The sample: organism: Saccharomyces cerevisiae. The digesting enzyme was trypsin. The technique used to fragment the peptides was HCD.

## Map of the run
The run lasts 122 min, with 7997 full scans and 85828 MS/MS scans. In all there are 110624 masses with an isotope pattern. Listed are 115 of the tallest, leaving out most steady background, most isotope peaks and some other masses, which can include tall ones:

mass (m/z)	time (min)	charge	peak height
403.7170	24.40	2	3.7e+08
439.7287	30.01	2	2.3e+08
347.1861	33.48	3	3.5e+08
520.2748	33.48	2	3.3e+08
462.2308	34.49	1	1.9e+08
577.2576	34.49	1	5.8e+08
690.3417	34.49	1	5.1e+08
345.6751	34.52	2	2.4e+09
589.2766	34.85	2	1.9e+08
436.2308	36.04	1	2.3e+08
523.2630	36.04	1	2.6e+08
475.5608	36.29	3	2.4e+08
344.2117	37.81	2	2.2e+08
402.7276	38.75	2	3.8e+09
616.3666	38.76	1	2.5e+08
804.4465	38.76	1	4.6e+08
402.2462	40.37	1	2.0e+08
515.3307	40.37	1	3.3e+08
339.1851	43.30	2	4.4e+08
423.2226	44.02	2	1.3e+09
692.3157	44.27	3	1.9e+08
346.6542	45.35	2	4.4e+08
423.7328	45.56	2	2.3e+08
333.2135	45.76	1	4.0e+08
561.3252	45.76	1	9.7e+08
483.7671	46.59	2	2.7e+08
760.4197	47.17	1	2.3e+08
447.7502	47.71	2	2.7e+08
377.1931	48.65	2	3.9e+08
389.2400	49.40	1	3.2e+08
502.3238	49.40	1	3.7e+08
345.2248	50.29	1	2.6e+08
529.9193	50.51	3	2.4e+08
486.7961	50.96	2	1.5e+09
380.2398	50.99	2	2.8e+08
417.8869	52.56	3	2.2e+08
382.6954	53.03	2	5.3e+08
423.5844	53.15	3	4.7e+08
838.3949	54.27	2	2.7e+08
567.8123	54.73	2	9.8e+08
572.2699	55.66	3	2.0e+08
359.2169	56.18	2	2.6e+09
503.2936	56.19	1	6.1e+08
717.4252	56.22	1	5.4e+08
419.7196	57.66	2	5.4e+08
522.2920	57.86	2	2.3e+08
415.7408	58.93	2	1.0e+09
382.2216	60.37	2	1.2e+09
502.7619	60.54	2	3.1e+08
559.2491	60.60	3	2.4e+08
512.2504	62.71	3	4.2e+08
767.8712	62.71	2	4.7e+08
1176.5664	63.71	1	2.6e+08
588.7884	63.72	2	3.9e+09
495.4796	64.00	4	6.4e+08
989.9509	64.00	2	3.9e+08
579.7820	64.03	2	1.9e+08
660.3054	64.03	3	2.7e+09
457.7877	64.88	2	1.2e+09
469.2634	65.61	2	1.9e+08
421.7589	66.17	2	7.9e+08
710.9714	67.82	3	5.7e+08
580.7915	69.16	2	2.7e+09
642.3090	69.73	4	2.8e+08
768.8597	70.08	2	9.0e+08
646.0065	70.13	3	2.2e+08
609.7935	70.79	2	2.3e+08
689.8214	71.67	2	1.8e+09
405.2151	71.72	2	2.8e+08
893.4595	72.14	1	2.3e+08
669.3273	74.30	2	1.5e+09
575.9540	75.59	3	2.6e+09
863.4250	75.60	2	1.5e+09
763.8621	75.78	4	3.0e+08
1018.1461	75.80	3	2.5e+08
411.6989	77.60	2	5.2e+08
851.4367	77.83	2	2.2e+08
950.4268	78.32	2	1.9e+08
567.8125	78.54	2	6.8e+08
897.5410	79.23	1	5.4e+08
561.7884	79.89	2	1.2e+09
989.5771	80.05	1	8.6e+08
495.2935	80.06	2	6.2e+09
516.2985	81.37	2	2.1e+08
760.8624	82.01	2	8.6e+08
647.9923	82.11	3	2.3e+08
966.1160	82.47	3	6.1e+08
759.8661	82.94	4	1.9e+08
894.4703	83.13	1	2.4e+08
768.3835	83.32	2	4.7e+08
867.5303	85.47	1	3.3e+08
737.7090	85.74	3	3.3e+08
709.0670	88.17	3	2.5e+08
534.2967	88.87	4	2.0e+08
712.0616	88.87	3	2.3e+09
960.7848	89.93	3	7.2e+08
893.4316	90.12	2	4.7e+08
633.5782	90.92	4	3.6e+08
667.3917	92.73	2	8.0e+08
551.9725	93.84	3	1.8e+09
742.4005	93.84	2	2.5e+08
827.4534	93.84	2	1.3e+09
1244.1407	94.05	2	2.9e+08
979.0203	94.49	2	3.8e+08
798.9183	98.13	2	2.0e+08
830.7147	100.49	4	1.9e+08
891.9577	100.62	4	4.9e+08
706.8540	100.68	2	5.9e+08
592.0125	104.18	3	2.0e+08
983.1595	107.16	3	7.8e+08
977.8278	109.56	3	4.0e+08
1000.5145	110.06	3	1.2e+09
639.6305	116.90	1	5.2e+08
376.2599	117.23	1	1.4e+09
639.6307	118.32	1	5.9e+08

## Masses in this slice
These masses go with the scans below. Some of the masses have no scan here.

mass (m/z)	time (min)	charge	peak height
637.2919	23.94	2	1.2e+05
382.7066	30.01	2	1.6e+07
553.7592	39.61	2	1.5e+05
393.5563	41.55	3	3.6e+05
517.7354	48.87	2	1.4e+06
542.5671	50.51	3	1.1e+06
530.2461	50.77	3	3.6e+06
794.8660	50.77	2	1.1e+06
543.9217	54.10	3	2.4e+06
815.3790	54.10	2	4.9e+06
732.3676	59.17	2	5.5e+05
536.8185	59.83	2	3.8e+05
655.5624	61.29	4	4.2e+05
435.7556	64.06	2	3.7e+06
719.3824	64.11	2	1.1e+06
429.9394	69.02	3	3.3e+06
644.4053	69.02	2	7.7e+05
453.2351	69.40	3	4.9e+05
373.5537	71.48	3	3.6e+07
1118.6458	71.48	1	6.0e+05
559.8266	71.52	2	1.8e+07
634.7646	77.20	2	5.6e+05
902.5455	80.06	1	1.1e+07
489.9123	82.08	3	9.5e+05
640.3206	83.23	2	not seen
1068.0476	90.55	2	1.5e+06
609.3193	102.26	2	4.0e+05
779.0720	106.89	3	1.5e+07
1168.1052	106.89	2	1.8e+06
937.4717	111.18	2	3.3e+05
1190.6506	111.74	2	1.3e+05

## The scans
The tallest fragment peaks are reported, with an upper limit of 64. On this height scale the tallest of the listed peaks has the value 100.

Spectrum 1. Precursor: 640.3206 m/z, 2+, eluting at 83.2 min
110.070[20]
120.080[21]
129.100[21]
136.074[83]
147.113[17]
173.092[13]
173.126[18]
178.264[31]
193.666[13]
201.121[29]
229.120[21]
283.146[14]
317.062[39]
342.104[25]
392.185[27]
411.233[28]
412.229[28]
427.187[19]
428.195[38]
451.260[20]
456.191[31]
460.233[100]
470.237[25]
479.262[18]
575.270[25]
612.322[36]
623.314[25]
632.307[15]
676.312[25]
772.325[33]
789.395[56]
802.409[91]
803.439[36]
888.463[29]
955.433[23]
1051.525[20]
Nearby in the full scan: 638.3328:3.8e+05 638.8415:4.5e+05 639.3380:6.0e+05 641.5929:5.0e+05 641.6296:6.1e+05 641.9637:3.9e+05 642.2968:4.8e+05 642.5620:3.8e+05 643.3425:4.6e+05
Ions assigned:
460.233 y4
575.270 y5
676.312 y6
789.395 y7
888.463 y8
1051.525 y9
229.120 b2
392.185 b3
802.409 b7-H2O
201.121 a2
136.074 imm Y
Proposed peptide: LDYVLTDPGMR
Match confidence: confident, 99%
Next best: none

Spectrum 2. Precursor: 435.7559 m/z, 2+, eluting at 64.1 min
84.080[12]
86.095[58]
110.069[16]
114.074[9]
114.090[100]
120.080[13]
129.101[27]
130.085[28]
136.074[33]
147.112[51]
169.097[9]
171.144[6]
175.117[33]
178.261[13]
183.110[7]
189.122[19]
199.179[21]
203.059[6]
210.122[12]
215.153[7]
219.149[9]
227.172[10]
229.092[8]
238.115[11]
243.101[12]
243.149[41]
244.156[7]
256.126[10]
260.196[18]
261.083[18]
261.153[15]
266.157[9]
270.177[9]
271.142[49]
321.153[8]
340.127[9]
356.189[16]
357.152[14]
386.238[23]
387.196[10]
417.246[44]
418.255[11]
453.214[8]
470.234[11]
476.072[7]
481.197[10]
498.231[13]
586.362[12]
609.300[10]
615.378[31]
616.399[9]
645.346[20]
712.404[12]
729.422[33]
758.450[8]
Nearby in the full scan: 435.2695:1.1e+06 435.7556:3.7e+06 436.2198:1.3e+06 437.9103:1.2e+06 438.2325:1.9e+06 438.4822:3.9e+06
Ions assigned: no ion series assigned
Proposed peptide: unknown

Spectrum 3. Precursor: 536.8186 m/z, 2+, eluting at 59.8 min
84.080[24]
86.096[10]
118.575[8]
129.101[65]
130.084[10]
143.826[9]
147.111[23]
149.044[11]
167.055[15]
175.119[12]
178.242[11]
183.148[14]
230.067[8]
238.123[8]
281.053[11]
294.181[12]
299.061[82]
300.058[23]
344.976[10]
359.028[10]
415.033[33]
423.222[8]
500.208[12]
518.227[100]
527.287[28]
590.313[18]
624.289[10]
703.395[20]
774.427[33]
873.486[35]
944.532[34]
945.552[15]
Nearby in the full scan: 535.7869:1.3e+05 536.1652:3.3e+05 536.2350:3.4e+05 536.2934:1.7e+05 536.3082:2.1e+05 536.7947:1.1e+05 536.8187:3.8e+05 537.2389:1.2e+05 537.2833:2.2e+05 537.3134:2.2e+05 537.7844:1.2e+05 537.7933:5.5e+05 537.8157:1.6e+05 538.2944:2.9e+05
Ions assigned:
175.119 y1
590.313 y4
703.395 y5
774.427 y6
873.486 y7
944.532 y8
84.080 imm K-NH3
86.096 imm L/I
Proposed peptide: KAVAIC[+71.0371]LQR
Match confidence: fairly confident, 90%
Next best: none

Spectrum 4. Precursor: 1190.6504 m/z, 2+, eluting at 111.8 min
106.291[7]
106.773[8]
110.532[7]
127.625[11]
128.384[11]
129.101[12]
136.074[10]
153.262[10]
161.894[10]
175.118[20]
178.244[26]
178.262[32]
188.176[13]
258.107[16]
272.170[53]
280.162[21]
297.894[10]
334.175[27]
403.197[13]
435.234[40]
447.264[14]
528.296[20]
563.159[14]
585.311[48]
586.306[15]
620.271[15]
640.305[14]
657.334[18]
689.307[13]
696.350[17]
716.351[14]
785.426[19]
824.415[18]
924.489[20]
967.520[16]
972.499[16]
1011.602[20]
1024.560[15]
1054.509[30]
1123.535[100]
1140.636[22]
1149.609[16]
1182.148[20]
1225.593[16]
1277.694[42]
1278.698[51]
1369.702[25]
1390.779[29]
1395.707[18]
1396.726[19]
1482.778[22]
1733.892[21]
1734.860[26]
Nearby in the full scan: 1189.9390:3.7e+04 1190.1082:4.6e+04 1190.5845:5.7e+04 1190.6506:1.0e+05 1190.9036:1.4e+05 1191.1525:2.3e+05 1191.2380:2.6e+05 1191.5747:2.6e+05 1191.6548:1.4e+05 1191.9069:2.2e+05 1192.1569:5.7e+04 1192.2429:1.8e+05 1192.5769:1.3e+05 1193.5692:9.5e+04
Ions assigned:
528.296 y4
585.311 y5
785.426 y7
1011.602 y9
1140.636 y10
1277.694 y11
1390.779 y12
967.520 y17^2+
334.175 b3
447.264 b4
1369.702 b12
1482.778 b13
129.101 y1-H2O
972.499 b9-H2O
136.074 imm Y
1278.698 y11 iso1
Proposed peptide: YGILSIDDLIHEIITVGPHFK
Match confidence: confident, 99%
Next best: none

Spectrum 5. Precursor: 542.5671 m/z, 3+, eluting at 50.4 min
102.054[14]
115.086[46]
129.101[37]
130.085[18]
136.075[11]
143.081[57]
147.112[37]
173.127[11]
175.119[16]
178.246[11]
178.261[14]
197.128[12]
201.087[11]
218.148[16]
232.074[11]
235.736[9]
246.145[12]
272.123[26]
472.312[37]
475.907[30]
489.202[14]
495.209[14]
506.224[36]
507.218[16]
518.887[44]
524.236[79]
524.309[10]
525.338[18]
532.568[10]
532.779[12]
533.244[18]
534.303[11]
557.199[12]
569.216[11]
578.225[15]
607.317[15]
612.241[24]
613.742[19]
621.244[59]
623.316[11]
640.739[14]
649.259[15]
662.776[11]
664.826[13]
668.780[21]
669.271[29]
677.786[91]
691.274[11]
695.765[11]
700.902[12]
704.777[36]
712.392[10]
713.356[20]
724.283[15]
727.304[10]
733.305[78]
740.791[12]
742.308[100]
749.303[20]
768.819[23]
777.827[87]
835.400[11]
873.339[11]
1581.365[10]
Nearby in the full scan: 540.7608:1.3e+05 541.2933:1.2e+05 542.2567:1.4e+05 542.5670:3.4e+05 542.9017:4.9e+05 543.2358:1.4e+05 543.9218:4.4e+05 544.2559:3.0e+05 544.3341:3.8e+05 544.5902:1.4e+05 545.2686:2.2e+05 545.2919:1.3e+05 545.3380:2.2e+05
Ions assigned:
147.112 y1
218.148 y2
623.316 y5
873.339 y7
621.244 y11^2+
677.786 y12^2+
742.308 y13^2+
495.209 y13^3+
777.827 y14^2+
518.887 y14^3+
143.081 b2
272.123 b3
640.739 b12^2+
704.777 b13^2+
129.101 y1-H2O
130.085 y1-NH3
569.216 y10-NH3^2+
612.241 y11-H2O^2+
668.780 y12-H2O^2+
669.271 y12-NH3^2+
733.305 y13-H2O^2+
768.819 y14-H2O^2+
695.765 b13-H2O^2+
115.086 a2
201.087 AE internal
102.054 imm E
136.075 imm Y
Proposed peptide: AAELSGSHPDYNQAK plus a calcium ion in place of two protons (+37.947 Da), site not determined
Match confidence: fairly confident, 90%
Next best: none

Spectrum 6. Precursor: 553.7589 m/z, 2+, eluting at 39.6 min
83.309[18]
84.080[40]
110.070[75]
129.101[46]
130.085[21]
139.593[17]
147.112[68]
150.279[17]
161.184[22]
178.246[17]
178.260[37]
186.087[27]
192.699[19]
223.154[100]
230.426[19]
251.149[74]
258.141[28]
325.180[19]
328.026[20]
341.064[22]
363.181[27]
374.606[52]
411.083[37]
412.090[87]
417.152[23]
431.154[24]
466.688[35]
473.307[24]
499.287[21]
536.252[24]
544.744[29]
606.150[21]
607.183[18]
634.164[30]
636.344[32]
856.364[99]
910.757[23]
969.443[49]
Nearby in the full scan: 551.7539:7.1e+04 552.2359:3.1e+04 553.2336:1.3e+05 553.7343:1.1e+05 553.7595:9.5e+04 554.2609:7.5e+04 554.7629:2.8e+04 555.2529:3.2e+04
Ions assigned:
147.112 y1
363.181 y3
856.364 y7
969.443 y8
251.149 b2
129.101 y1-H2O
130.085 y1-NH3
258.141 y2-H2O
223.154 a2
84.080 imm K-NH3
110.070 imm H
Proposed peptide: HIESYNSEK
Match confidence: fairly confident, 95%
Next best: none

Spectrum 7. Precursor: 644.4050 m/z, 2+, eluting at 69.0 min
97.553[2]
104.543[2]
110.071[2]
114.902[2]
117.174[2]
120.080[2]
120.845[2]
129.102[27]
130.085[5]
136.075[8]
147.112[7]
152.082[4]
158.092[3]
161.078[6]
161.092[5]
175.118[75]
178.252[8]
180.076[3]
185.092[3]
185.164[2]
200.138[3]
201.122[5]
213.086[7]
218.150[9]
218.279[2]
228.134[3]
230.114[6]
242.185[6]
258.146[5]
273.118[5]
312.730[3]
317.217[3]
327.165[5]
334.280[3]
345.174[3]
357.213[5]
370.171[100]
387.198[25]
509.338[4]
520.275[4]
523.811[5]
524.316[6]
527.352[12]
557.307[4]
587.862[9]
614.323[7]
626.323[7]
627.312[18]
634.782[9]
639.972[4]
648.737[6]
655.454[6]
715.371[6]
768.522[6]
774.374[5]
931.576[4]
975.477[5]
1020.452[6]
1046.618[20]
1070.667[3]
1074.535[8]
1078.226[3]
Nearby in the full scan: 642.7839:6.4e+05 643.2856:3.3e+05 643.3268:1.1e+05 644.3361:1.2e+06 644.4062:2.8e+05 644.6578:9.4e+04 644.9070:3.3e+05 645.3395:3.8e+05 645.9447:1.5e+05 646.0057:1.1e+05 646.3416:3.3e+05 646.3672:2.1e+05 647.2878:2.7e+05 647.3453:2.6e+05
Ions assigned:
147.112 y1
218.150 y2
317.217 y3
527.352 y5
655.454 y6
768.522 y7
1046.618 y9
523.811 y9^2+
587.862 y10^2+
242.185 b2
357.213 b3
520.275 b4
1070.667 b9
129.102 y1-H2O
130.085 y1-NH3
200.138 y2-H2O
201.122 y2-NH3
136.075 imm Y
524.316 y9^2+ iso1
Proposed peptide: LKDYLKPLVAK
Match confidence: confident, 99%
Next best: none

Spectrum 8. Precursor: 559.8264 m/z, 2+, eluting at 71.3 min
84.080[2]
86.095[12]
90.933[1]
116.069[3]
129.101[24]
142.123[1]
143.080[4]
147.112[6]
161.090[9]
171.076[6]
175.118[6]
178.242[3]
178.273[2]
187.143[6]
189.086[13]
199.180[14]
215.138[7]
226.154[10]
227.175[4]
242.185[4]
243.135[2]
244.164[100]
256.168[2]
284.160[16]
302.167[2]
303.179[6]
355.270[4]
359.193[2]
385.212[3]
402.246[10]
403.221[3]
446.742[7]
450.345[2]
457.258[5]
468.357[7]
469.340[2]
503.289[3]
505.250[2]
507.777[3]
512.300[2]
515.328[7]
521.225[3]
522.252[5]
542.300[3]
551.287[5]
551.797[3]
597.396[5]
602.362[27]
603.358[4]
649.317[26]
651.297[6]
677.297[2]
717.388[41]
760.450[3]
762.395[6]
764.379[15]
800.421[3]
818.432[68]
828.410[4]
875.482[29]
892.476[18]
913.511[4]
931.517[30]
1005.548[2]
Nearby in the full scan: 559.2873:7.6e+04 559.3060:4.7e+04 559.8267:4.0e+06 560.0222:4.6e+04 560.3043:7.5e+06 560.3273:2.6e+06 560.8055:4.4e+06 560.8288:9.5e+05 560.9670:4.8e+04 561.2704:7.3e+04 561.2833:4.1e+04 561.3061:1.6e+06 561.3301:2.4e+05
Ions assigned:
147.112 y1
244.164 y2
359.193 y3
522.252 y4
651.297 y5
764.379 y6
892.476 y7
446.742 y7^2+
1005.548 y8
503.289 y8^2+
227.175 b2
355.270 b3
468.357 b4
597.396 b5
760.450 b6
875.482 b7
129.101 y1-H2O
226.154 y2-H2O
450.345 b4-H2O
199.180 a2
521.225 LEYD internal
84.080 imm K-NH3
86.095 imm L/I
Proposed peptide: LLKLEYDPK
Match confidence: confident, 99%
Next best: none

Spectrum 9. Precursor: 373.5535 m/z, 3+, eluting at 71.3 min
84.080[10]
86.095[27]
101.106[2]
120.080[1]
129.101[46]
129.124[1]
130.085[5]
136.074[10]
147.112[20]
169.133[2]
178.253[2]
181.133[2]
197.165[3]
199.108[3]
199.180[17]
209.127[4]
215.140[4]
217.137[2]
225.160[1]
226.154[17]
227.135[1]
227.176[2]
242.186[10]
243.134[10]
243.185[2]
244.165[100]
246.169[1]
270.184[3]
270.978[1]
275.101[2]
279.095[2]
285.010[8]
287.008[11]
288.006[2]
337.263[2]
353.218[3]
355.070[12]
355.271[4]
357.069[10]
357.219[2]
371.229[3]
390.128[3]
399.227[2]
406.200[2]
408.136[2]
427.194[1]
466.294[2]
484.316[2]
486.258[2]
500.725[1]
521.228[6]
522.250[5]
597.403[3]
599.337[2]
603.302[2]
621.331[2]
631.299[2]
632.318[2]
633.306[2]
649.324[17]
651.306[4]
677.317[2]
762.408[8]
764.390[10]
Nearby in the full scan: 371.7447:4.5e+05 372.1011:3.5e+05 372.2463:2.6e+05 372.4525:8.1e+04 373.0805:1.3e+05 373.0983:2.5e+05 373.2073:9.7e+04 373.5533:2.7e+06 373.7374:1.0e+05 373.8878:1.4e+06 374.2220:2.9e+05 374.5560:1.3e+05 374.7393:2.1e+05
Same neutral mass as scan 8, in a different charge state and at about the same time. The peaks in common include scan 8's b2, b3, b5, y1, y2, y4, y5 and y6.
Ions assigned:
147.112 y1
244.165 y2
522.250 y4
651.306 y5
764.390 y6
227.176 b2
355.271 b3
597.403 b5
129.101 y1-H2O
130.085 y1-NH3
226.154 y2-H2O
227.135 y2-NH3
337.263 b3-H2O
169.133 b3-H2O^2+
199.180 a2
215.140 LE-CO internal
242.186 LK internal
243.134 LE internal
353.218 KLE-H2O internal
371.229 KLE internal
406.200 LEY internal
484.316 LKLE internal
521.228 LEYD internal
84.080 imm K-NH3
86.095 imm L/I
101.106 imm K
136.074 imm Y
Proposed peptide: LLKLEYDPK
Match confidence: confident, 99%
Next best: none

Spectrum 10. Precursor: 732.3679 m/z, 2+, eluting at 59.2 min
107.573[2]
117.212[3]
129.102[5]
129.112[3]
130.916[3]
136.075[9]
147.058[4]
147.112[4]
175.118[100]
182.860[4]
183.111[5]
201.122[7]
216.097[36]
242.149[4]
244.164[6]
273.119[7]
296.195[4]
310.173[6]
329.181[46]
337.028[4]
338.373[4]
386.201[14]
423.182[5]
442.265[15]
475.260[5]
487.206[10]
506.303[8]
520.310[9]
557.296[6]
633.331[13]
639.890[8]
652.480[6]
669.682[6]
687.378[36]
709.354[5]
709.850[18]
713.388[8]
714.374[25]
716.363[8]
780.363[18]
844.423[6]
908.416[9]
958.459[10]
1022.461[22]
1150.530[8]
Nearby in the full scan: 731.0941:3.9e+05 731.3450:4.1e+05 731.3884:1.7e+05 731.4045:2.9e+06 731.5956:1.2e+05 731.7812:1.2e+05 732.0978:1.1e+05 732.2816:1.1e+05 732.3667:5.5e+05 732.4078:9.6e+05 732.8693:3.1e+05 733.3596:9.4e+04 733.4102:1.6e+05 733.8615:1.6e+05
Ions assigned:
175.118 y1
475.260 y4
633.331 y6
780.363 y7
908.416 y8
1022.461 y9
1150.530 y10
201.122 b2
442.265 b4
716.363 y7-CH4SO
844.423 y8-CH4SO
958.459 y9-CH4SO
183.111 b2-H2O
296.195 b3-H2O
273.119 GTN internal
329.181 SLQ internal
129.112 imm R
Proposed peptide: LSLQNQM[Oxidation]GTNSVR
Match confidence: confident, 99%
Next best: none

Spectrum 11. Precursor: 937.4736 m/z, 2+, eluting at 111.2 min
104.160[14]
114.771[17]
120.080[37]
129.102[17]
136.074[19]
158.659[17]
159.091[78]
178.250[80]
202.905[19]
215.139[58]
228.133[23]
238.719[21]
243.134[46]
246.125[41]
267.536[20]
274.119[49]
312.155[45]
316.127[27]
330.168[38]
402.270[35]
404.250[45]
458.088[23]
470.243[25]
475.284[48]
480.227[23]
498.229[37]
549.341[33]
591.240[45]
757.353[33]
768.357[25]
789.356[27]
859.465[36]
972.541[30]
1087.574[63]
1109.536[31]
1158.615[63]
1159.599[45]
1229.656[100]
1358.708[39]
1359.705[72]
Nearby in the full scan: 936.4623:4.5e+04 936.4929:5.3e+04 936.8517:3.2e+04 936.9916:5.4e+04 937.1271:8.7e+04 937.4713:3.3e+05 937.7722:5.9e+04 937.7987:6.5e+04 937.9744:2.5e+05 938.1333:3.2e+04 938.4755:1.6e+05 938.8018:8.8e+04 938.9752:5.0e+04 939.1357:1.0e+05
Ions assigned:
402.270 y4
549.341 y5
859.465 y7
972.541 y8
1087.574 y9
1158.615 y10
1229.656 y11
1358.708 y12
243.134 b2
330.168 b3
129.102 y1-H2O
312.155 b3-H2O
498.229 b4-H2O
215.139 a2
246.125 SW-CO internal
274.119 SW internal
316.127 WE internal
120.080 imm F
136.074 imm Y
159.091 imm W
Proposed peptide: ELSWEAADLFYFALAK
Match confidence: confident, 99%
Next best: none

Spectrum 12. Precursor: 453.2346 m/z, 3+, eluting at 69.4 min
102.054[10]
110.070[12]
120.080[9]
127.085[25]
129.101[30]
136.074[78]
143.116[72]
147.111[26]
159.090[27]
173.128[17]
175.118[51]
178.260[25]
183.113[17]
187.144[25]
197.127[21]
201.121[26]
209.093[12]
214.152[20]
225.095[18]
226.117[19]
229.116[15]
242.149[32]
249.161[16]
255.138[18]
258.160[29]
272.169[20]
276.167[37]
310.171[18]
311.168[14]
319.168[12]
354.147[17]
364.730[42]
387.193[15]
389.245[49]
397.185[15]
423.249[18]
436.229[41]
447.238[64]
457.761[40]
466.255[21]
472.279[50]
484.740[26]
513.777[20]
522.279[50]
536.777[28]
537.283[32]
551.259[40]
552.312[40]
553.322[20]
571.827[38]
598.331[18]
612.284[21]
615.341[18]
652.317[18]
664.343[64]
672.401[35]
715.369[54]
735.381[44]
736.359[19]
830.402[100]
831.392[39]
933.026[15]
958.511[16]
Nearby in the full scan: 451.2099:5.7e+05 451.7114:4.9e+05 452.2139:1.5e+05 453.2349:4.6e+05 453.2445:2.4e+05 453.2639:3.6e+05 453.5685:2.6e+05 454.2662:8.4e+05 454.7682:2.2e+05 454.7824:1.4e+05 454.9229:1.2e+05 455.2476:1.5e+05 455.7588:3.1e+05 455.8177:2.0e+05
Ions assigned:
175.118 y1
276.167 y2
389.245 y3
552.312 y4
715.369 y5
830.402 y6
958.511 y7
536.777 y8^2+
258.160 a2
447.238 precursor-H2O^3+
136.074 imm Y
159.090 imm W
537.283 y8^2+ iso1
Proposed peptide: VWNKDYYITR
Match confidence: confident, 99%
Next best: none

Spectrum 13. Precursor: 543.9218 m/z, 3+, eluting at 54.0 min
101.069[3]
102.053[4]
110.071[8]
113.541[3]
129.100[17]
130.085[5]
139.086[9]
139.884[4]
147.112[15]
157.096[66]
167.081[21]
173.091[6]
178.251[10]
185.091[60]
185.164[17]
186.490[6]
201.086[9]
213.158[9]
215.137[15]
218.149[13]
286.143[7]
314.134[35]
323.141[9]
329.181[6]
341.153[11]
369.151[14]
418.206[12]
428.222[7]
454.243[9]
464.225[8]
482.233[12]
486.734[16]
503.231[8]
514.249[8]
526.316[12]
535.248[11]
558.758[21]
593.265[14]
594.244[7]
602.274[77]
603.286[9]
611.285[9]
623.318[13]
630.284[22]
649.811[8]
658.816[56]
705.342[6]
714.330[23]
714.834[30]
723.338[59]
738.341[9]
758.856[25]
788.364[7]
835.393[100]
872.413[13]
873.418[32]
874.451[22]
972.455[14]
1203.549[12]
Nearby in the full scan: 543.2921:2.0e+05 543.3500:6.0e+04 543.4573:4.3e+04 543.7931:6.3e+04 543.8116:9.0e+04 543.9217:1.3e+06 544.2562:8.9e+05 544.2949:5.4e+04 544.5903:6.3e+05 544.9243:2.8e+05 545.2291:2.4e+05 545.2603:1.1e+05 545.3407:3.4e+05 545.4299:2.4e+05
Compared with scan 5, this peptide measures about 4.06 Da heavier. Recurring here: scan 5's y1, y2 and y5.
Ions assigned:
147.112 y1
218.149 y2
623.318 y5
738.341 y6
835.393 y7
418.206 y7^2+
972.455 y8
486.734 y8^2+
558.758 y10^2+
1203.549 y11
602.274 y11^2+
658.816 y12^2+
723.338 y13^2+
758.856 y14^2+
185.091 b2
314.134 b3
514.249 b5
130.085 y1-NH3
329.181 y3-NH3
593.265 y11-H2O^2+
649.811 y12-H2O^2+
714.330 y13-H2O^2+
714.834 y13-NH3^2+
167.081 b2-H2O
157.096 a2
286.143 a3
173.091 AE-CO internal
201.086 AE internal
369.151 SGSH internal
101.069 imm Q
110.071 imm H
Proposed peptide: [Acetyl]-AAELSGSHPDYNQAK
Match confidence: fairly confident, 85%
Next best: none

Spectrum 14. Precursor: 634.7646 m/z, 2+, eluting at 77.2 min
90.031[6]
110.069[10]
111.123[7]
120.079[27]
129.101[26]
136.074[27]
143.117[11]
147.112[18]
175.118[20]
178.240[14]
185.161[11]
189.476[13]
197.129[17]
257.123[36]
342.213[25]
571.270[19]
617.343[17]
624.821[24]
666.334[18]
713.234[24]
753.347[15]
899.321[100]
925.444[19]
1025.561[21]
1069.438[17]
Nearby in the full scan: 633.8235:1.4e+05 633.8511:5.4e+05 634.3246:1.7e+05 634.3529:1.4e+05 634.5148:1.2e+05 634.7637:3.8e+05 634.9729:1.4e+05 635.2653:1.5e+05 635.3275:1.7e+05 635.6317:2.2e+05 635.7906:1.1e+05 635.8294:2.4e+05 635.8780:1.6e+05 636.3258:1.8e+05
Ions assigned: no ion series assigned
Proposed peptide: no peptide assigned

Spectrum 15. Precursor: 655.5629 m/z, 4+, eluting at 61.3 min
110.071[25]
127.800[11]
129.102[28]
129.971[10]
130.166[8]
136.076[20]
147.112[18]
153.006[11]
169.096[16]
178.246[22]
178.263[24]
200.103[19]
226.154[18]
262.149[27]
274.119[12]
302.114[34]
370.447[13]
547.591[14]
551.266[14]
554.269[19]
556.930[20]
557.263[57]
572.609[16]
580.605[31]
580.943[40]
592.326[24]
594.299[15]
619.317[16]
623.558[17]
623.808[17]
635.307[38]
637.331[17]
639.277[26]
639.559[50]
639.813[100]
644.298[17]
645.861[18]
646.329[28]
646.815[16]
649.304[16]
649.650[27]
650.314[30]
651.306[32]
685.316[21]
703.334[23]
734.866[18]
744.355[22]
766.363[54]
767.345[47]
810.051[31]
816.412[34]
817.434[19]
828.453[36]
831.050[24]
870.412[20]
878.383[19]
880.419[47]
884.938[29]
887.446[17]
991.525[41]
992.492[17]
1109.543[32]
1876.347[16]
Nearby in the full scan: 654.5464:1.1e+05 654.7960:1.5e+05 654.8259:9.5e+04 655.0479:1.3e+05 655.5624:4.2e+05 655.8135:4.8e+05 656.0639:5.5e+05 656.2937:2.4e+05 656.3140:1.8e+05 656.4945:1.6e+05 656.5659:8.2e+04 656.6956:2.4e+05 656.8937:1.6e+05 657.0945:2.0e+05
Ions assigned:
262.149 y2
639.277 y5
880.419 y7
572.609 y14^3+
831.050 y21^3+
226.154 b2
766.363 b13^2+
556.930 b14^3+
870.412 b15^2+
580.605 b15^3+
703.334 y6-CH4SO
169.096 b3-H2O^2+
639.559 precursor-CH4SO^4+
651.306 precursor-NH3^4+
110.071 imm H
580.943 b15^3+ iso1
639.813 precursor-CH4SO^4+ iso1
Proposed peptide: KPEAFSDEM[Oxidation]RPVQHALQTM[Oxidation]ESR
Match confidence: fairly confident, 90%
Next best: none

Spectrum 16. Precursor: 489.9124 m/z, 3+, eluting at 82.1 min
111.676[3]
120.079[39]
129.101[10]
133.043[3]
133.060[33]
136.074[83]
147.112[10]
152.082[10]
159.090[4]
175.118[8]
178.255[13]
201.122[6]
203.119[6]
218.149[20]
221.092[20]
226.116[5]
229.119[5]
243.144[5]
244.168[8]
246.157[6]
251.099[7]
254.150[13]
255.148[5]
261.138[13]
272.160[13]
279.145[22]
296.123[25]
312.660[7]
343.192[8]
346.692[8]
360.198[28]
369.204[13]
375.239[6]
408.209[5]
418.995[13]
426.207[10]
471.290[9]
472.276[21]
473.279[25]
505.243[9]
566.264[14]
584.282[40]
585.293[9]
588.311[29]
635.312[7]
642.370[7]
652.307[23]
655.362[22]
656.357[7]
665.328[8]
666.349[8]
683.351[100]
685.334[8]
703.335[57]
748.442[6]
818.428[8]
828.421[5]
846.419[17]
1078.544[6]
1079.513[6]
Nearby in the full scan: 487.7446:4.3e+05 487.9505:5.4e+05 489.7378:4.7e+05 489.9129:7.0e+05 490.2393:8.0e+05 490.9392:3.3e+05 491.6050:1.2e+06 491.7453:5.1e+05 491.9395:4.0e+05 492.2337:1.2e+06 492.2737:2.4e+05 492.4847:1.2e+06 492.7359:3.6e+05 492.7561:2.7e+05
Ions assigned:
175.118 y1
246.157 y2
360.198 y3
473.279 y4
588.311 y5
703.335 y6
505.243 b4
652.307 b5
685.334 y6-H2O
120.079 imm F
Proposed peptide: FNKDFIDDLNAR
Match confidence: confident, 99%
Next best: none

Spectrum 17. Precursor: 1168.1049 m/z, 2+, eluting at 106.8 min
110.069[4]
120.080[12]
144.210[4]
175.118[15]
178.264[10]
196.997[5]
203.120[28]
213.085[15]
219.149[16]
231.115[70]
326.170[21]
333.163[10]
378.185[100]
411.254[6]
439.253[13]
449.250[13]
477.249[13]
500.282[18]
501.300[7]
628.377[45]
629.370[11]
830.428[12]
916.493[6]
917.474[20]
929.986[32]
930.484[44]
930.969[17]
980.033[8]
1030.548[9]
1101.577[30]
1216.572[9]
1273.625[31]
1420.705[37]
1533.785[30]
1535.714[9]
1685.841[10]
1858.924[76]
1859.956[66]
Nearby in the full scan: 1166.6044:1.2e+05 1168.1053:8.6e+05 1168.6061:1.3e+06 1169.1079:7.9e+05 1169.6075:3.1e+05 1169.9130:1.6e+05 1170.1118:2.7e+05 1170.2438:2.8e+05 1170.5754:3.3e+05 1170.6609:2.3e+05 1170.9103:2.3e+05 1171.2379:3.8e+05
Ions assigned:
175.118 y1
500.282 y4
628.377 y5
830.428 y7
917.474 y8
1030.548 y9
1101.577 y10
1273.625 y12
1420.705 y13
1533.785 y14
1858.924 y17
929.986 y17^2+
231.115 b2
378.185 b3
477.249 b4
203.120 a2
213.085 PD internal
326.170 PDI internal
439.253 PDIL internal
120.080 imm F
930.484 y17^2+ iso1
Proposed peptide: MVFVPDILFGDAISSDKPIDR
Match confidence: confident, 99%
Next best: none

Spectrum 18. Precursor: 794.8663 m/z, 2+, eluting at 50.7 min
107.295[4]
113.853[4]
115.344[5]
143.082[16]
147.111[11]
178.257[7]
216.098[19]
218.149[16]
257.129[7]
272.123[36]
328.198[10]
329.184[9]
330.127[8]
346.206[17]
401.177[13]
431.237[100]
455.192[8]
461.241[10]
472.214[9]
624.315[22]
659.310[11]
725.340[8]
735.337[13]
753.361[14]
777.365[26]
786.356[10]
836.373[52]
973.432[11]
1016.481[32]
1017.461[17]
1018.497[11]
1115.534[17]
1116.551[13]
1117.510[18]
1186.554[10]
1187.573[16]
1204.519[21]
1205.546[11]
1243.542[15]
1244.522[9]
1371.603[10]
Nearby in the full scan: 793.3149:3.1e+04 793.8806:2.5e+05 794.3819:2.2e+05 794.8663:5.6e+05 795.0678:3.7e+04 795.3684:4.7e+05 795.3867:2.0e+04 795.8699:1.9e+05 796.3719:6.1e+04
Relative to scan 5, the neutral mass is about 36.96 Da lighter. The peaks in common include scan 5's b2, b3, y1 and y2. Shifted by that mass, divided by the ion's charge: scan 5's y7 to 836.373, y12^2+ to 659.310.
Ions assigned:
147.111 y1
218.149 y2
346.206 y3
461.241 y4
836.373 y7
973.432 y8
1117.510 y10
1204.519 y11
659.310 y12^2+
143.082 b2
272.123 b3
753.361 b8
1243.542 b12
1371.603 b13
328.198 y3-H2O
329.184 y3-NH3
735.337 b8-H2O
786.356 precursor-NH3^2+
Proposed peptide: AAELSGSHPDYN[Deamidated]QAK
Match confidence: confident, 99%
Next best: none

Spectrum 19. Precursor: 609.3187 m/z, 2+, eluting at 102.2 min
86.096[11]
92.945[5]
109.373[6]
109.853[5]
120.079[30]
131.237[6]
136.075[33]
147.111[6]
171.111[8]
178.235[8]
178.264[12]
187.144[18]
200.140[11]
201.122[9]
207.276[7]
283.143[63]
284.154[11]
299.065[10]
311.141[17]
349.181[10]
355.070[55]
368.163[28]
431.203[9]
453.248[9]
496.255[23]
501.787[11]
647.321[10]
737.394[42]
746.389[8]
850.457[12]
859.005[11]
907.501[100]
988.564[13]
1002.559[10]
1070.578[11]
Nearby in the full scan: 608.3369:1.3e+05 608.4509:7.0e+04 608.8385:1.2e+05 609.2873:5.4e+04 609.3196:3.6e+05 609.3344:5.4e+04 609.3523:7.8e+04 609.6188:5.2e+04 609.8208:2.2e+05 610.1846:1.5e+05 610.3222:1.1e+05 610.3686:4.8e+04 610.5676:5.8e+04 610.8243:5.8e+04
Ions assigned:
349.181 y3
496.255 y4
737.394 y6
907.501 y8
1070.578 y9
311.141 b2
368.163 b3
283.143 a2
86.096 imm L/I
120.079 imm F
136.075 imm Y
Proposed peptide: FYGLQLFSSR
Match confidence: confident, 99%
Next best: none

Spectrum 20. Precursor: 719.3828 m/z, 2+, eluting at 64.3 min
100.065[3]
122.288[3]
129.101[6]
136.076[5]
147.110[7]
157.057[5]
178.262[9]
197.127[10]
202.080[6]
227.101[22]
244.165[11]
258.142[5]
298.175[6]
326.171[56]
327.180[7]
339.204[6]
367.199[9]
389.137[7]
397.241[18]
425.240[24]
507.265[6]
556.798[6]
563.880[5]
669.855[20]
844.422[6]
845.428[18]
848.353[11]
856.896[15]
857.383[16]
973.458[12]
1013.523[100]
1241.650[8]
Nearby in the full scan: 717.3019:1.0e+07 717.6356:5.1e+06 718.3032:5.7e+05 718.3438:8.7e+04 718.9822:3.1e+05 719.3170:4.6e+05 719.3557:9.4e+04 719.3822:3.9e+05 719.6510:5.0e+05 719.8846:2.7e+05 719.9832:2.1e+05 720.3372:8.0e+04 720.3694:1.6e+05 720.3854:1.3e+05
Ions assigned:
147.110 y1
845.428 y7
1013.523 y9
507.265 y9^2+
556.798 y10^2+
1241.650 y11
669.855 y12^2+
197.127 b2
326.171 b3
425.240 b4
129.101 y1-H2O
258.142 y2-H2O
298.175 a3
397.241 a4
227.101 PE internal
367.199 PAPT internal
Proposed peptide: VPEVPAPTKNEEK
Match confidence: confident, 99%
Next best: none

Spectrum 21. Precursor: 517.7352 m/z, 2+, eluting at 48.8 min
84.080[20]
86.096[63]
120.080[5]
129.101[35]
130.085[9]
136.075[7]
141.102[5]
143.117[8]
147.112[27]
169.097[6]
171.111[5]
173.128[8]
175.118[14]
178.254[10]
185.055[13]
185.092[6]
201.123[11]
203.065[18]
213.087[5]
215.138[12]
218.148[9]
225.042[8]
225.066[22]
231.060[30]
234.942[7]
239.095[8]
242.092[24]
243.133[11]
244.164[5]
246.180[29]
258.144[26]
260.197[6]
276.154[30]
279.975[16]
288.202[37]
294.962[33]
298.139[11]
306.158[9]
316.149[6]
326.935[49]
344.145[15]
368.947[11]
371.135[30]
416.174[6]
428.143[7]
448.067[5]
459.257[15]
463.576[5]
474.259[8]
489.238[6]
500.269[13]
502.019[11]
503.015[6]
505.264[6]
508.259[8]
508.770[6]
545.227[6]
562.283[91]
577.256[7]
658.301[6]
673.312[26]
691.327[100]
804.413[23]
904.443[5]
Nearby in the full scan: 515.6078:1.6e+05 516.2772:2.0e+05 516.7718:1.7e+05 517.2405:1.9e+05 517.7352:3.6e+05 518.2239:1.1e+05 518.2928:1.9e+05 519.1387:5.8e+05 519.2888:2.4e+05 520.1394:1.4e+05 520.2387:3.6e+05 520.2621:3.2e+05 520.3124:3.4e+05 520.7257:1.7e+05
Ions assigned:
147.112 y1
246.180 y2
505.264 y5
562.283 y6
691.327 y7
804.413 y8
231.060 b2
344.145 b3
129.101 y1-H2O
130.085 y1-NH3
673.312 y7-H2O
203.065 a2
316.149 a3
215.138 IE-CO internal
243.133 IE internal
84.080 imm K-NH3
86.096 imm L/I
Proposed peptide: DDIEGSGDVK
Match confidence: confident, 99%
Next best: none

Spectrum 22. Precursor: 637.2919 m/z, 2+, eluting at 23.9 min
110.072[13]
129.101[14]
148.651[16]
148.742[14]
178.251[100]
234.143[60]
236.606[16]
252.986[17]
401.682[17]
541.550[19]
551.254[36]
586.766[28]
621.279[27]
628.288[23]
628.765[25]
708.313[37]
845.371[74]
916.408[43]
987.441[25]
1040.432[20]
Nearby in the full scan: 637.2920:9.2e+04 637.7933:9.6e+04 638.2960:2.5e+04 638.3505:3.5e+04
Ions assigned:
234.143 y2
621.279 y6
708.313 y7
845.371 y8
916.408 y9
987.441 y10
551.254 y11^2+
586.766 y12^2+
1040.432 b11
129.101 y1-H2O
628.288 precursor-H2O^2+
110.072 imm H
Proposed peptide: TANAAHSSQGDSK
Match confidence: confident, 99%
Next best: none

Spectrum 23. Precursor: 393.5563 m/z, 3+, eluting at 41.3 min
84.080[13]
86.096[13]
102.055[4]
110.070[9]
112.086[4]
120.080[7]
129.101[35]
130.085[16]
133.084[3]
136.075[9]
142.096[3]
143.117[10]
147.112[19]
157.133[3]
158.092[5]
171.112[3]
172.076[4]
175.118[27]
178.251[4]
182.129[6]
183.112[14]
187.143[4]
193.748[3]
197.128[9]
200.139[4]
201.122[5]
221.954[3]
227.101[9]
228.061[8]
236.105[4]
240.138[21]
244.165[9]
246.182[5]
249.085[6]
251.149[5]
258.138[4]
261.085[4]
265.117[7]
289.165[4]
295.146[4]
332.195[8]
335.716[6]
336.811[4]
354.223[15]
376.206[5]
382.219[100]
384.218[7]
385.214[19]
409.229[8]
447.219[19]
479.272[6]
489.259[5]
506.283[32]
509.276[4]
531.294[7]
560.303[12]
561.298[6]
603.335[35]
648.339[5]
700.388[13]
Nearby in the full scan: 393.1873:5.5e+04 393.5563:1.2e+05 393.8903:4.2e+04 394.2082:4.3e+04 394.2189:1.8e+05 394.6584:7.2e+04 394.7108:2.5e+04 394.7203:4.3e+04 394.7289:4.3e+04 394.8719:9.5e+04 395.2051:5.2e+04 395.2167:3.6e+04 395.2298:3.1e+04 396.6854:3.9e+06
Ions assigned:
175.118 y1
409.229 y3
506.283 y4
603.335 y5
700.388 y6
382.219 b4
479.272 b5
240.138 b5^2+
158.092 y1-NH3
489.259 y4-NH3
354.223 a4
110.070 imm H
112.086 imm R-NH3
Proposed peptide: RGPAPPPPPHR
Match confidence: confident, 99%
Next best: none

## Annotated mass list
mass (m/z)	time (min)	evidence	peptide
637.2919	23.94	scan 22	TANAAHSSQGDSK
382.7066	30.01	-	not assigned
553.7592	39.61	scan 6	HIESYNSEK
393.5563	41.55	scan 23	RGPAPPPPPHR
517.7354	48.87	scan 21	DDIEGSGDVK
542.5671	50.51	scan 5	AAELSGSHPDYNQAK and a calcium ion in place of two protons (+37.947 Da), position not fixed by the fragments
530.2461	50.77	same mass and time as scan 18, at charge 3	AAELSGSHPDYN[Deamidated]QAK
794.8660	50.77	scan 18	AAELSGSHPDYN[Deamidated]QAK
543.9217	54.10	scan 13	[Acetyl]-AAELSGSHPDYNQAK
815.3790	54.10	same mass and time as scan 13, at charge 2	[Acetyl]-AAELSGSHPDYNQAK
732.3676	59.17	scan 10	LSLQNQM[Oxidation]GTNSVR
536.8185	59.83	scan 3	KAVAIC[+71.0371]LQR
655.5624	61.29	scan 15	KPEAFSDEM[Oxidation]RPVQHALQTM[Oxidation]ESR
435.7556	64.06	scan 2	not assigned
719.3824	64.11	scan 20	VPEVPAPTKNEEK
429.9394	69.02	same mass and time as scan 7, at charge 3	LKDYLKPLVAK
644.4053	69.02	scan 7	LKDYLKPLVAK
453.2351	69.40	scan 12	VWNKDYYITR
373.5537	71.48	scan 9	LLKLEYDPK
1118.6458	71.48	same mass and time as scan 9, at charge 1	LLKLEYDPK
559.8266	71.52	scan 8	LLKLEYDPK
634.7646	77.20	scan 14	not assigned
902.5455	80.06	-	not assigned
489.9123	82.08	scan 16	FNKDFIDDLNAR
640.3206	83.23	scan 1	LDYVLTDPGMR
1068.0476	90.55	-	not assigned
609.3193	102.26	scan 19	FYGLQLFSSR
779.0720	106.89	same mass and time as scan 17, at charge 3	MVFVPDILFGDAISSDKPIDR
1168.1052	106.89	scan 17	MVFVPDILFGDAISSDKPIDR
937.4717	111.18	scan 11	ELSWEAADLFYFALAK
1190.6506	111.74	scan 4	YGILSIDDLIHEIITVGPHFK